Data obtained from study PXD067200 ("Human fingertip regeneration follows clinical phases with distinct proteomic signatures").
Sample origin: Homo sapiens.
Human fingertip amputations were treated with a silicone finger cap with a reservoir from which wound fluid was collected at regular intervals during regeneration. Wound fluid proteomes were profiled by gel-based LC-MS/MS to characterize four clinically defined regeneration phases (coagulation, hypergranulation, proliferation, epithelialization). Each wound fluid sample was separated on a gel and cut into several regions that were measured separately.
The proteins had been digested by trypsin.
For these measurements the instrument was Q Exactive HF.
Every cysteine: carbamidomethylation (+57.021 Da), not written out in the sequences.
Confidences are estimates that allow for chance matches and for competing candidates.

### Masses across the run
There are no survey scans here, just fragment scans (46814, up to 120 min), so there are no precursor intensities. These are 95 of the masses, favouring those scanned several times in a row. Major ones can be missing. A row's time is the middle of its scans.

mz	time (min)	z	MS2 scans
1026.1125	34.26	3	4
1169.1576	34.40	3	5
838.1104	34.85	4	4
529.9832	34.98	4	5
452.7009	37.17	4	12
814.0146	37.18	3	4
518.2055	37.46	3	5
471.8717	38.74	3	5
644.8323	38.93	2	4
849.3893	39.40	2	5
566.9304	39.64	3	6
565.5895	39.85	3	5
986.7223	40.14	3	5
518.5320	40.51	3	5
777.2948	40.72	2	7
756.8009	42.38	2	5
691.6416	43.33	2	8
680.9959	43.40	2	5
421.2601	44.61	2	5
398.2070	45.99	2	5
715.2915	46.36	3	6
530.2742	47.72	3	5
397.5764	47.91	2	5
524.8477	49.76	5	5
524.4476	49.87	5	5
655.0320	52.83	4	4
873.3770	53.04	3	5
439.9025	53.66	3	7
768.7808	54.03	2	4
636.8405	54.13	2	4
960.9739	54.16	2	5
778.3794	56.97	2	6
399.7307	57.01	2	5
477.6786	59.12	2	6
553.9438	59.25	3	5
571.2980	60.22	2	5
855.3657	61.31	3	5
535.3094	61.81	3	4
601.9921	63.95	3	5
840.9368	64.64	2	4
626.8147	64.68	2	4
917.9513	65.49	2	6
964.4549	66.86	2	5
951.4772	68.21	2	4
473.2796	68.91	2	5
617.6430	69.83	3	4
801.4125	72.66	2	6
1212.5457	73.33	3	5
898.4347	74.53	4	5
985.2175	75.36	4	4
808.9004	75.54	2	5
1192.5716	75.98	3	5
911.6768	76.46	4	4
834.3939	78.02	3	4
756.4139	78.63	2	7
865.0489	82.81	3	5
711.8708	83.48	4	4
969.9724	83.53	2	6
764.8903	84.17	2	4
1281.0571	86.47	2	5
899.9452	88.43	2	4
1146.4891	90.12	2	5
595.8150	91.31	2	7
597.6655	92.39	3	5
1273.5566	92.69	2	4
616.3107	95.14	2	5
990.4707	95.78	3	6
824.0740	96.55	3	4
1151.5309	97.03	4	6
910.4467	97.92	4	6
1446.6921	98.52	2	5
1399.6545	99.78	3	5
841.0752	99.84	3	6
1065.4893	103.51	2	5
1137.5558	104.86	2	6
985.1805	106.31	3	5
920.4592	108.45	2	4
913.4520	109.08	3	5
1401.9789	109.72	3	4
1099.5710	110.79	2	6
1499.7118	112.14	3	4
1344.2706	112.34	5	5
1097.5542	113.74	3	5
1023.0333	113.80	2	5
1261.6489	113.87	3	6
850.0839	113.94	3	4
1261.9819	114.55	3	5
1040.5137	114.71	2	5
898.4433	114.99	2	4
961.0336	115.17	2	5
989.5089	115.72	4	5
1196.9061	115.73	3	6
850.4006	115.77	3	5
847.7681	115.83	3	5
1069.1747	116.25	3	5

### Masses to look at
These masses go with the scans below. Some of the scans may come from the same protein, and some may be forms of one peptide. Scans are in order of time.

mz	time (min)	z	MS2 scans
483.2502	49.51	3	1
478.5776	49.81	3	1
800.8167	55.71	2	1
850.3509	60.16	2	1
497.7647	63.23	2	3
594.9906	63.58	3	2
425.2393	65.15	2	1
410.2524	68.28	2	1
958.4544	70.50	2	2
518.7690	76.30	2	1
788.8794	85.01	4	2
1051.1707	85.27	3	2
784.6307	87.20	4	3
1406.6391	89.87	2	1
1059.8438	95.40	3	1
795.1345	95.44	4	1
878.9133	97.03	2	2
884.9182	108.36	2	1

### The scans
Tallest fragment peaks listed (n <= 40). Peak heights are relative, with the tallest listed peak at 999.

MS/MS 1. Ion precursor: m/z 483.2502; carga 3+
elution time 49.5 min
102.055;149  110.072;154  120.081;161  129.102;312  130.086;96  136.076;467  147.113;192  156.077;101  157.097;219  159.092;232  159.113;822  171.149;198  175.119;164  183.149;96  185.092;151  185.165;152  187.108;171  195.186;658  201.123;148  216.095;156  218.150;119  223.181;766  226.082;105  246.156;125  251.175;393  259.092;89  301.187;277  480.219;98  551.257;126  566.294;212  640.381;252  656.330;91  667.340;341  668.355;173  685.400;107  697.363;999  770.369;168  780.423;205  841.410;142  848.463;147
Call: none found

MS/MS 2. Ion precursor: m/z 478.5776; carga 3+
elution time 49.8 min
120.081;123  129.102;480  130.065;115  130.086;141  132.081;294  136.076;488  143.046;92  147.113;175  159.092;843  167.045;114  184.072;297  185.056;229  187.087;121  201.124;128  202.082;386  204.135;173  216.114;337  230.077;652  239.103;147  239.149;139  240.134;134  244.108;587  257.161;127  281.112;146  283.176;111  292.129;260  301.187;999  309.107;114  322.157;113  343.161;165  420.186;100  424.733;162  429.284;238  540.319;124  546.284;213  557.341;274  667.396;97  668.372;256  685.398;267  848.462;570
Call: NDLGWYQQKPGK (99%)
Protein: Immunoglobulin kappa variable 1-6 (IGKV1-6, A0A0C4DH72) (or a close relative)
Peak labels: 301.187 -> y3+, 159.092 -> Imm-W, 230.077 -> b2+, 244.108 -> internal-GW, 848.462 -> y7+, 136.076 -> Imm-Y, 129.102 -> y1-H2O+, 202.082 -> a2+, 216.114 -> internal-GW-CO, 557.341 -> y5+, 685.398 -> y6+, 292.129 -> internal-YQ, 668.372 -> y6-NH3+, 429.284 -> y4+, 546.284 -> y9++, 147.113 -> y1+, 204.135 -> y2+, 343.161 -> b3+, 424.733 -> y7++, 130.086 -> y1-NH3+, 257.161 -> internal-QK, 540.319 -> y5-NH3+, 283.176 -> y3-H2O+, 420.186 -> internal-YQQ

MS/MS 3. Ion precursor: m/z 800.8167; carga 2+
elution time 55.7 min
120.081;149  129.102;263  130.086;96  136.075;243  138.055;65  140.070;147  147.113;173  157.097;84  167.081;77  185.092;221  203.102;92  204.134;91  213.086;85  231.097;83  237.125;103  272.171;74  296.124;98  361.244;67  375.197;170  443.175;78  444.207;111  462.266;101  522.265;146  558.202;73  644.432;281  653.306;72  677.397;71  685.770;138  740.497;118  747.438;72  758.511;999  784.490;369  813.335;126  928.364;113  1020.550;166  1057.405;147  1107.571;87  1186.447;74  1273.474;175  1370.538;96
Call: ETPSEEDCMFGNGK (99%)
Protein: Plasminogen (PLG, P00747)
Peak labels: 129.102 -> y1-H2O+, 1273.474 -> y11+, 147.113 -> y1+, 375.197 -> y4+, 120.081 -> Imm-F, 1057.405 -> y9+, 522.265 -> y5+, 685.770 -> y12++, 813.335 -> y7+, 928.364 -> y8+, 130.086 -> y1-NH3+, 1370.538 -> y12+, 203.102 -> a2+, 204.134 -> y2+, 213.086 -> b2-H2O+, 231.097 -> b2+, 443.175 -> internal-PSEE, 1186.447 -> y10+, 558.202 -> internal-PSEED, 653.306 -> y6+

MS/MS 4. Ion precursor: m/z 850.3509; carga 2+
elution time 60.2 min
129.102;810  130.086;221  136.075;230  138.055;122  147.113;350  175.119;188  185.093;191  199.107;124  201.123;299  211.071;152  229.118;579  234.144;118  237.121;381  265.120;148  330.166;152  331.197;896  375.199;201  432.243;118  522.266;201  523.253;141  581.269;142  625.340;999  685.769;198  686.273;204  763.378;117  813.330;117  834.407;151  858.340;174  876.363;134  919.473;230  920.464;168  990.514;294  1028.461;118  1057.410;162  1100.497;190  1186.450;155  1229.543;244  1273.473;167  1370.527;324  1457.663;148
Compared with scan 3, the neutral mass is about 99.07 Da heavier. Recurring here: scan 3's y4+, y5+, y7+, y9+, y10+, y11+, y12+ and y12++. Moved by the same mass: that scan's b2+ to 330.166 (b3+ here).
Call: VETPSEEDCMFGNGK (99%)
Protein: Plasminogen (PLG, P00747)
Peak labels: 129.102 -> y1-H2O+, 229.118 -> b2+, 147.113 -> y1+, 1370.527 -> y12+, 201.123 -> a2+, 130.086 -> y1-NH3+, 686.273 -> y12++ iso1, 375.199 -> y4+, 522.266 -> y5+, 685.769 -> y12++, 1273.473 -> y11+, 1057.410 -> y9+, 1186.450 -> y10+, 330.166 -> b3+, 813.330 -> y7+

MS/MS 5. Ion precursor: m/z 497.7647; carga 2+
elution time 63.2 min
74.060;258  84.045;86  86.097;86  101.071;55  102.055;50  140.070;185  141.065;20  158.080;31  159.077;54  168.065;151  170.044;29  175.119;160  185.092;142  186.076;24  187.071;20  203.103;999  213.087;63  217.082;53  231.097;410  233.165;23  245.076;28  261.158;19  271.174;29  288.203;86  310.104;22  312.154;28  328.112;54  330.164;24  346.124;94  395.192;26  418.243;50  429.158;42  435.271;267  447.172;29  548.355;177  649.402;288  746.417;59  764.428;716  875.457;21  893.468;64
Call: TEDTIFLR (99%)
Protein: Alpha-1-acid glycoprotein 1 (ORM1, P02763) (or a close relative)
Peak labels: 203.103 -> a2+, 764.428 -> y6+, 231.097 -> b2+, 649.402 -> y5+, 435.271 -> y3+, 74.060 -> a1+, 548.355 -> y4+, 175.119 -> y1+, 346.124 -> b3+, 86.097 -> Imm-L/I, 84.045 -> Imm-E-H2O, 288.203 -> y2+, 893.468 -> y7+, 213.087 -> b2-H2O+, 746.417 -> y6-H2O+, 328.112 -> b3-H2O+, 217.082 -> internal-DT, 102.055 -> Imm-E, 418.243 -> y3-NH3+, 429.158 -> b4-H2O+, 271.174 -> y2-NH3+, 447.172 -> b4+, 312.154 -> internal-DTI-H2O, 245.076 -> internal-ED, 330.164 -> internal-DTI, 233.165 -> internal-IF-CO, 875.457 -> y7-H2O+, 261.158 -> internal-IF

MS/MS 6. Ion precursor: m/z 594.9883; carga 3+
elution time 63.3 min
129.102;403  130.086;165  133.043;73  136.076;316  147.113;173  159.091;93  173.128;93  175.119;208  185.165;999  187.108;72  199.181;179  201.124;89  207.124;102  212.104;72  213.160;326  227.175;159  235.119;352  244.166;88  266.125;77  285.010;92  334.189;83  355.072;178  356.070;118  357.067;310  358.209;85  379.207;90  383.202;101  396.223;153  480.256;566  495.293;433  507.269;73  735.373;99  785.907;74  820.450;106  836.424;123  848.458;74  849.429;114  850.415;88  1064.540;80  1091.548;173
Call: VILGAHQEVNLEPHVQ (90%)
Protein: Plasminogen (PLG, P00747)
Peak labels: 185.165 -> a2+, 480.256 -> y4+, 213.160 -> b2+, 836.424 -> y7+, 383.202 -> y3+, 379.207 -> internal-LGAH, 334.189 -> internal-PHV, 1064.540 -> y9+, 266.125 -> internal-GAH, 785.907 -> y14++, 848.458 -> b8+

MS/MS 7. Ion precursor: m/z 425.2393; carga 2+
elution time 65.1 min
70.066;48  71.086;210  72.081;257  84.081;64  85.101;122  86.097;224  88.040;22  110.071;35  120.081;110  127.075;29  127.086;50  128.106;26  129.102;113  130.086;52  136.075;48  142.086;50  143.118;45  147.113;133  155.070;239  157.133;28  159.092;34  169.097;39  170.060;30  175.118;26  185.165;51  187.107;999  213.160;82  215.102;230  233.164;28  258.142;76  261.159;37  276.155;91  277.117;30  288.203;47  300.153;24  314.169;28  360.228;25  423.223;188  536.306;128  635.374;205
Call: DVVLFEK (99%)
Protein: Plasminogen (PLG, P00747) (or a close relative)
Peak labels: 187.107 -> a2+, 72.081 -> Imm-V, 215.102 -> b2+, 86.097 -> Imm-L/I, 635.374 -> y5+, 423.223 -> y3+, 147.113 -> y1+, 536.306 -> y4+, 129.102 -> y1-H2O+, 120.081 -> Imm-F, 276.155 -> y2+, 213.160 -> internal-VL, 258.142 -> y2-H2O+, 84.081 -> Imm-K-NH3, 130.086 -> y1-NH3+, 185.165 -> internal-VL-CO, 261.159 -> internal-LF, 277.117 -> internal-FE, 233.164 -> internal-LF-CO, 314.169 -> b3+, 360.228 -> internal-VLF, 88.040 -> a1+

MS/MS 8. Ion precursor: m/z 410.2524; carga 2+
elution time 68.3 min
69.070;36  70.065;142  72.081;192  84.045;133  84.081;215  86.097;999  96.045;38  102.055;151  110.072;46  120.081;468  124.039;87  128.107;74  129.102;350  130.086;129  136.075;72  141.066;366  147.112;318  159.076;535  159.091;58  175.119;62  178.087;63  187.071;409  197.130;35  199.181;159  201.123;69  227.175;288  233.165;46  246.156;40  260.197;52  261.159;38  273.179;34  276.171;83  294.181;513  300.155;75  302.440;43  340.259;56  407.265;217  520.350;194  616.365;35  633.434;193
Call: GEILIFK (95%)
Protein: Stromelysin-1 (MMP3, P08254)
Peak labels: 86.097 -> Imm-L/I, 159.076 -> a2+, 294.181 -> y2+, 120.081 -> Imm-F, 187.071 -> b2+, 129.102 -> y1-H2O+, 147.112 -> y1+, 227.175 -> internal-IL, 407.265 -> y3+, 84.081 -> Imm-K-NH3, 520.350 -> y4+, 633.434 -> y5+, 199.181 -> internal-IL-CO, 102.055 -> Imm-E, 84.045 -> Imm-E-H2O, 130.086 -> y1-NH3+, 276.171 -> y2-H2O+, 300.155 -> b3+, 340.259 -> internal-ILI, 233.165 -> internal-IF-CO, 261.159 -> internal-IF

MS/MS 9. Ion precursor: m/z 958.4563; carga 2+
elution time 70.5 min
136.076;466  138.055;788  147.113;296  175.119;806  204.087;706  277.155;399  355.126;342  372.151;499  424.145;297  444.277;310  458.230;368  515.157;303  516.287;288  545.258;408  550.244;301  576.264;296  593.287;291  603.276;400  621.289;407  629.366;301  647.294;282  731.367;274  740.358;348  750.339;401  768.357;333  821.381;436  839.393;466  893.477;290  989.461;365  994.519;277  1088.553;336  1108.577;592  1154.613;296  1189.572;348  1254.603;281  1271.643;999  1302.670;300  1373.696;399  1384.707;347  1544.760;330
Call: QDQCIYNTTYLNVQR (99%)
Protein: Alpha-1-acid glycoprotein 1 (ORM1, P02763)
Peak labels: 1271.643 -> y10+, 175.119 -> y1+, 1108.577 -> y9+, 372.151 -> b3+, 136.076 -> Imm-Y, 1384.707 -> y11+, 355.126 -> b3-NH3+, 1544.760 -> y12+, 515.157 -> b4-NH3+, 629.366 -> y5+, 893.477 -> y7+, 516.287 -> y4+, 1254.603 -> y10-NH3+, 994.519 -> y8+

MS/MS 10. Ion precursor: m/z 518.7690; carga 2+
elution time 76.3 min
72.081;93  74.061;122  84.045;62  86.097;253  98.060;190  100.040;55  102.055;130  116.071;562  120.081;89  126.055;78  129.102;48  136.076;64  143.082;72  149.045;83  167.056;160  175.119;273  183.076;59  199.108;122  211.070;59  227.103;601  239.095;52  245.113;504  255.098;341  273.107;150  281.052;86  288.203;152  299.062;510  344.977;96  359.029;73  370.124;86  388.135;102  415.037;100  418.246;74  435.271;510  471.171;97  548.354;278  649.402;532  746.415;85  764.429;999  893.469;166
Compared with scan 5, the neutral mass is about 42.01 Da heavier. The peaks in common include that scan's y1+, y2+, y3+, y4+, y5+, y6+ and y7+. Shifted by that mass: scan 5's b2+ to 273.107, b3+ to 388.135.
Call: [+42.0106]-TEDTIFLR (85%); else another sequence or form (15%)
Protein: Alpha-1-acid glycoprotein 1 (ORM1, P02763) (or a close relative)
Peak labels: 764.429 -> y6+, 116.071 -> a1+, 649.402 -> y5+, 435.271 -> y3+, 245.113 -> a2+, 255.098 -> b2-H2O+, 548.354 -> y4+, 175.119 -> y1+, 86.097 -> Imm-L/I, 893.469 -> y7+, 288.203 -> y2+, 273.107 -> b2+, 102.055 -> Imm-E, 74.061 -> Imm-T, 388.135 -> b3+, 471.171 -> b4-H2O+, 120.081 -> Imm-F, 370.124 -> b3-H2O+, 746.415 -> y6-H2O+, 418.246 -> y3-NH3+, 84.045 -> Imm-E-H2O

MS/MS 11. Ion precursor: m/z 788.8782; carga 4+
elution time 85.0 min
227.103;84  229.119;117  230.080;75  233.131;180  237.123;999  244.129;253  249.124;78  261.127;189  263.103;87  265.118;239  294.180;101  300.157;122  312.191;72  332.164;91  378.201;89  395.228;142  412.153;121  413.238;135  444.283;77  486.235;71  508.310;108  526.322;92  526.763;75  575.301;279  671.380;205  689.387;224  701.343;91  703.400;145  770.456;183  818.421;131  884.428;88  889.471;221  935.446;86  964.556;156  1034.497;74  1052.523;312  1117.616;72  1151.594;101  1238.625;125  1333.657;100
Call: TYM[+15.9949]LAFDVNDEKNWGLSVYADKPETTK with an M+1 precursor (70%); else TYM[+15.9949]LAFDVN[+0.9840]DEKNWGLSVYADKPETTK (10%); else TYM[+15.9949]LAFDVNDEKN[+0.9840]WGLSVYADKPETTK (10%); else another sequence or form (10%)
Protein: Alpha-1-acid glycoprotein 1 (ORM1, P02763)
Peak labels under the best match: 237.123 -> a2+, 1052.523 -> y9+, 575.301 -> y5+, 244.129 -> internal-DK, 265.118 -> b2+, 889.471 -> y8+, 261.127 -> internal-M[+15.9949]L, 233.131 -> internal-M[+15.9949]L-CO, 703.400 -> y6+, 818.421 -> y7+, 1238.625 -> y11+, 412.153 -> b3+, 1151.594 -> y10+, 332.164 -> internal-M[+15.9949]LA, 263.103 -> internal-FD, 227.103 -> internal-PE, 526.763 -> y9++

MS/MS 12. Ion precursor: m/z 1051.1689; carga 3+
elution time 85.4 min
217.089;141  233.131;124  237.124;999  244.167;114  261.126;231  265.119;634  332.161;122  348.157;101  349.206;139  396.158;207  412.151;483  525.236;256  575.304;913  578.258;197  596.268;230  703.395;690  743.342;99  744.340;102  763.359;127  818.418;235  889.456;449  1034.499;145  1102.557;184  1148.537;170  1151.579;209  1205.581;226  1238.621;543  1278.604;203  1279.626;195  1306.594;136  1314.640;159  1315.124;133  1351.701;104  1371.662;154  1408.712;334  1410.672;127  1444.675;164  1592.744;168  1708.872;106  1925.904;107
Call: TYM[+15.9949]LAFDVNDEKNWGLSVYADKPETTK (99%)
Protein: Alpha-1-acid glycoprotein 1 (ORM1, P02763)
Peak labels: 237.124 -> a2+, 575.304 -> y5+, 703.395 -> y6+, 265.119 -> b2+, 1238.621 -> y11+, 412.151 -> b3+, 889.456 -> y8+, 1408.712 -> y13+, 525.236 -> b4+, 818.418 -> y7+, 261.126 -> internal-M[+15.9949]L, 596.268 -> b5+, 1151.579 -> y10+, 1278.604 -> y22++, 578.258 -> b5-H2O+, 1034.499 -> y9-H2O+, 349.206 -> y3+, 233.131 -> internal-M[+15.9949]L-CO, 332.161 -> internal-M[+15.9949]LA, 1708.872 -> y15+, 1351.701 -> y12+, 743.342 -> b6+

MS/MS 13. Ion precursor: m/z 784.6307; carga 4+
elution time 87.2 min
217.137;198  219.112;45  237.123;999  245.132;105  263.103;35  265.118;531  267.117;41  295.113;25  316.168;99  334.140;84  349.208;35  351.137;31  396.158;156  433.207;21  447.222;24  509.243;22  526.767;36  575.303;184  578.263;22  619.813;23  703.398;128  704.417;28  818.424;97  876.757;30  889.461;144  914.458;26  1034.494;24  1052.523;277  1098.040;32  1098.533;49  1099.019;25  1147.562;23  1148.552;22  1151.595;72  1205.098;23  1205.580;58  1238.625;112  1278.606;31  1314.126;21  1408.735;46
Compared with scan 12, the neutral mass is about 15.99 Da lighter. Shared peaks include that scan's y5+, y6+, y7+, y8+, y10+, y11+, y13+ and y22++. Shifted by that mass: scan 12's b3+ to 396.158, b4+ to 509.243.
Call: TYMLAFDVNDEKNWGLSVYADKPETTK (99%)
Protein: Alpha-1-acid glycoprotein 1 (ORM1, P02763)
Peak labels: 237.123 -> a2+, 265.118 -> b2+, 1052.523 -> y9+, 217.137 -> internal-ML-CO, 575.303 -> y5+, 396.158 -> b3+, 889.461 -> y8+, 703.398 -> y6+, 1238.625 -> y11+, 245.132 -> internal-ML, 316.168 -> internal-MLA, 818.424 -> y7+, 334.140 -> internal-AFD, 1151.595 -> y10+, 1098.533 -> y19++ iso1, 1408.735 -> y13+, 219.112 -> internal-AF, 267.117 -> internal-YM-CO, 526.767 -> y9++, 263.103 -> internal-FD, 349.208 -> y3+, 1098.040 -> y19++, 1278.606 -> y22++, 295.113 -> internal-YM, 447.222 -> internal-LAFD, 1147.562 -> y20++, 619.813 -> y11++, 509.243 -> b4+, 433.207 -> internal-AFDV, 1314.126 -> y23++

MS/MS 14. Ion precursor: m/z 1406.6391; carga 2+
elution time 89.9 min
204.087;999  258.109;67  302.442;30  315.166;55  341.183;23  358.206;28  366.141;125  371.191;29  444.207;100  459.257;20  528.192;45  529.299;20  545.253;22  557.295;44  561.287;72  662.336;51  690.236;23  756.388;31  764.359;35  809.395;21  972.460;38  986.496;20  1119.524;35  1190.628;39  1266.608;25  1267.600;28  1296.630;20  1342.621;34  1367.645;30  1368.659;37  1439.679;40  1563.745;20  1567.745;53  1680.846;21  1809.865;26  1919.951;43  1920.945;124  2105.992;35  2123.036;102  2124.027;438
Call: SVQEIQATFFYFTPN[+892.3172]K (90%)
Protein: Alpha-1-acid glycoprotein 1 (ORM1, P02763) (or a close relative)
Peak labels: 204.087 -> HexNAc, 366.141 -> HexHexNAc, 2123.036 -> Y1+, 444.207 -> b4+, 258.109 -> internal-QE, 315.166 -> b3+, 528.192 -> Hex2HexNAc, 557.295 -> b5+, 1919.951 -> Y0+, 756.388 -> b7+, 371.191 -> internal-QEI, 358.206 -> y3+, 341.183 -> y3-NH3+, 986.496 -> b9-H2O+, 1296.630 -> b11-H2O+, 529.299 -> a5+, 459.257 -> y4+

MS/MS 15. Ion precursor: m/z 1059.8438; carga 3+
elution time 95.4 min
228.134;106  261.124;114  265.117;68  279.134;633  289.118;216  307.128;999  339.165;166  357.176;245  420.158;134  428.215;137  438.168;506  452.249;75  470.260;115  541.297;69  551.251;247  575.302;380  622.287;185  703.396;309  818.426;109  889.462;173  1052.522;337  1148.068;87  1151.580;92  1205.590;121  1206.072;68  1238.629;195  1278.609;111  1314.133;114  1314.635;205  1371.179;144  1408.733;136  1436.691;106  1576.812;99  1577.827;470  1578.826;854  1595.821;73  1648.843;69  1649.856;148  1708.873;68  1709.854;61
Relative to scan 13, the neutral mass is about 42.02 Da heavier. Shared peaks include that scan's y7+, y8+, y9+, y10+, y11+, y13+, y22++ and y23++. Shifted by that mass: that scan's b2+ to 307.128, b3+ to 438.168, b4+ to 551.251.
Call: [+42.0106]-TYMLAFDVNDEKNWGLSVYADKPETTK (90%)
Protein: Alpha-1-acid glycoprotein 1 (ORM1, P02763)
Peak labels: 307.128 -> b2+, 279.134 -> a2+, 438.168 -> b3+, 575.302 -> y5+, 1052.522 -> y9+, 703.396 -> y6+, 551.251 -> b4+, 289.118 -> b2-H2O+, 1314.635 -> y23++ iso1, 1238.629 -> y11+, 622.287 -> b5+, 889.462 -> y8+, 1408.733 -> y13+, 420.158 -> b3-H2O+, 1314.133 -> y23++, 1278.609 -> y22++, 818.426 -> y7+, 1576.812 -> y14-H2O+, 1151.580 -> y10+, 1708.873 -> y15+

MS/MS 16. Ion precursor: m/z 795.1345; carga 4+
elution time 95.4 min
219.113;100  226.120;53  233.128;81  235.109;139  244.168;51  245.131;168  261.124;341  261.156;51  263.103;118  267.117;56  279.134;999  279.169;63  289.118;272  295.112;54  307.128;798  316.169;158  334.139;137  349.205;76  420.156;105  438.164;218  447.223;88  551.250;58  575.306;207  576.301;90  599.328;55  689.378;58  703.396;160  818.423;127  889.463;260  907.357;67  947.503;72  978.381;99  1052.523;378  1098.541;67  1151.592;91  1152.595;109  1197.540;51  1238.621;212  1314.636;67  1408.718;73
Call: [+42.0106]-TYMLAFDVNDEKNWGLSVYADKPETTK (35%); else another sequence or form (65%)
Protein: Alpha-1-acid glycoprotein 1 (ORM1, P02763), if the peptide is right
Peak labels: 279.134 -> a2+, 307.128 -> b2+, 1052.523 -> y9+, 289.118 -> b2-H2O+, 889.463 -> y8+, 438.164 -> b3+, 1238.621 -> y11+, 575.306 -> y5+, 245.131 -> internal-ML, 703.396 -> y6+, 316.169 -> internal-MLA, 334.139 -> internal-AFD, 818.423 -> y7+, 263.103 -> internal-FD, 1152.595 -> y10+ iso1, 420.156 -> b3-H2O+, 219.113 -> internal-AF, 1151.592 -> y10+, 576.301 -> y10++, 447.223 -> internal-LAFD, 349.205 -> y3+, 1408.718 -> y13+, 551.250 -> b4+, 267.117 -> internal-YM-CO, 295.112 -> internal-YM

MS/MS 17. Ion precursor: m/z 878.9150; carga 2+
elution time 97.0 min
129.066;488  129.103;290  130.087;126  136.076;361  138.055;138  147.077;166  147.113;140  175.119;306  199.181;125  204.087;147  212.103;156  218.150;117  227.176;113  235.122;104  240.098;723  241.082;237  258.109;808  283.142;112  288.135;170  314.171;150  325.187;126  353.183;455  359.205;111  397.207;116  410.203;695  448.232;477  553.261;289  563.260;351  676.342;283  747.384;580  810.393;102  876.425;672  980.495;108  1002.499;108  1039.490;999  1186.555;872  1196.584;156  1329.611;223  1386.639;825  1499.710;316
Call: EQLGE[+14.0157]FYEALDCLR (90%)
Protein: Alpha-1-acid glycoprotein 1 (ORM1, P02763)
Peak labels: 1039.490 -> y8+, 1186.555 -> y9+, 1386.639 -> y11+, 258.109 -> b2+, 240.098 -> b2-H2O+, 410.203 -> b4-H2O+, 876.425 -> y7+, 747.384 -> y6+, 448.232 -> y3+, 353.183 -> b3-H2O+, 136.076 -> Imm-Y, 563.260 -> y4+, 1499.710 -> y12+, 175.119 -> y1+, 553.261 -> b5-H2O+, 676.342 -> y5+, 241.082 -> b2-NH3+, 1329.611 -> y10+, 314.171 -> internal-LGE[+14.0157]

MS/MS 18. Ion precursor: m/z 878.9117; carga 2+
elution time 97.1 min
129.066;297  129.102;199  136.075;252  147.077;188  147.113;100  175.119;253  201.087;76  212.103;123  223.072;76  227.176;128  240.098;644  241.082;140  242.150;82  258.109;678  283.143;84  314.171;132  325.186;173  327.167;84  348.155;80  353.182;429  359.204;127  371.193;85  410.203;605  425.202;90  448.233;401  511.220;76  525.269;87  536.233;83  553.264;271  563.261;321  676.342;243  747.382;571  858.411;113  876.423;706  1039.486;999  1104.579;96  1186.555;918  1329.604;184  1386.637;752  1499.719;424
Same precursor as scan 17 and at about the same time. Shared peaks include that scan's y5+, y6+, y7+, y8+, y9+, y10+, y11+ and y12+.
Call: EQLGE[+14.0157]FYEALDCLR (90%)
Protein: Alpha-1-acid glycoprotein 1 (ORM1, P02763)
Peak labels: 1039.486 -> y8+, 1186.555 -> y9+, 1386.637 -> y11+, 876.423 -> y7+, 258.109 -> b2+, 240.098 -> b2-H2O+, 410.203 -> b4-H2O+, 747.382 -> y6+, 353.182 -> b3-H2O+, 1499.719 -> y12+, 448.233 -> y3+, 563.261 -> y4+, 553.264 -> b5-H2O+, 175.119 -> y1+, 136.075 -> Imm-Y, 676.342 -> y5+, 1329.604 -> y10+, 241.082 -> b2-NH3+, 314.171 -> internal-LGE[+14.0157], 858.411 -> y7-H2O+, 371.193 -> b3+, 242.150 -> internal-QL, 348.155 -> internal-GE[+14.0157]F, 201.087 -> internal-GE[+14.0157], 511.220 -> internal-GE[+14.0157]FY

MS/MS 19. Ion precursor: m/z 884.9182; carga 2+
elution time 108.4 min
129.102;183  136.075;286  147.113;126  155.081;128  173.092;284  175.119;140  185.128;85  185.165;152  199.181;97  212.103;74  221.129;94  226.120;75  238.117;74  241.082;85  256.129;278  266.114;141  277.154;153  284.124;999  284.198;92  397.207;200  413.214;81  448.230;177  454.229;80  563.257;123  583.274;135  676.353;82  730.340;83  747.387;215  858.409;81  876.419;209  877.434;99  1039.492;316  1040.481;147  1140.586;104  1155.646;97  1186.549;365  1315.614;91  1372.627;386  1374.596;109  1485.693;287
Compared with scan 17, the neutral mass is about 12.01 Da heavier. Shared peaks include scan 17's y1+, y3+, y4+, y5+, y6+, y7+, y8+ and y9+.
Call: [+26.0157]-EQLGEFYEALDCLR (90%)
Protein: Alpha-1-acid glycoprotein 1 (ORM1, P02763)
Peak labels: 284.124 -> b2+, 1372.627 -> y11+, 1186.549 -> y9+, 1039.492 -> y8+, 1485.693 -> y12+, 136.075 -> Imm-Y, 256.129 -> a2+, 747.387 -> y6+, 876.419 -> y7+, 397.207 -> b3+, 448.230 -> y3+, 266.114 -> b2-H2O+, 175.119 -> y1+, 583.274 -> b5+, 563.257 -> y4+, 1315.614 -> y10+, 185.128 -> internal-AL, 730.340 -> b6+, 676.353 -> y5+, 858.409 -> y7-H2O+, 454.229 -> b4+

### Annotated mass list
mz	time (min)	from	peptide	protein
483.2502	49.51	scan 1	unlabelled	-
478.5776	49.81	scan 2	NDLGWYQQKPGK	IGKV1-6 (or a close relative)
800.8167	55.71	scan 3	ETPSEEDCMFGNGK	PLG
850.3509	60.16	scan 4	VETPSEEDCMFGNGK	PLG
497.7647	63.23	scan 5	TEDTIFLR	ORM1 (or a close relative)
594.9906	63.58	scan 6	VILGAHQEVNLEPHVQ	PLG
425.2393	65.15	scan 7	DVVLFEK	PLG (or a close relative)
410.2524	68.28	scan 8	GEILIFK	MMP3
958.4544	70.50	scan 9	QDQCIYNTTYLNVQR	ORM1
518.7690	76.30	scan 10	[+42.0106]-TEDTIFLR	ORM1 (or a close relative)
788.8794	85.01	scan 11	TYM[+15.9949]LAFDVNDEKNWGLSVYADKPETTK with an M+1 precursor (modification uncertain)	ORM1
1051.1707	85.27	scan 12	TYM[+15.9949]LAFDVNDEKNWGLSVYADKPETTK	ORM1
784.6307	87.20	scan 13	TYMLAFDVNDEKNWGLSVYADKPETTK	ORM1
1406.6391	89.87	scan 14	SVQEIQATFFYFTPN[+892.3172]K	ORM1 (or a close relative)
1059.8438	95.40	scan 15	[+42.0106]-TYMLAFDVNDEKNWGLSVYADKPETTK	ORM1
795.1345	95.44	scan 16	[+42.0106]-TYMLAFDVNDEKNWGLSVYADKPETTK (only a guess)	ORM1, if the peptide is right
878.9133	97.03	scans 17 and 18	EQLGE[+14.0157]FYEALDCLR	ORM1
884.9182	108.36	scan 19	[+26.0157]-EQLGEFYEALDCLR	ORM1

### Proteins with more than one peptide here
- Scans 3, 4, 6 and 7: 4 peptides of Plasminogen (PLG, P00747). These scans cover residues 90-96, 473-487 and 635-650 of its 810 residues. 1 of the peptides could also come from a close relative.
- Scans 5, 9, 10, 11, 12, 13, 14, 15, 17, 18 and 19: 5 peptides of Alpha-1-acid glycoprotein 1 (ORM1, P02763). These scans cover residues 58-81, 87-101 and 127-167 of its 201 residues. 2 of the peptides could also come from a close relative. Scan 16 may belong here too.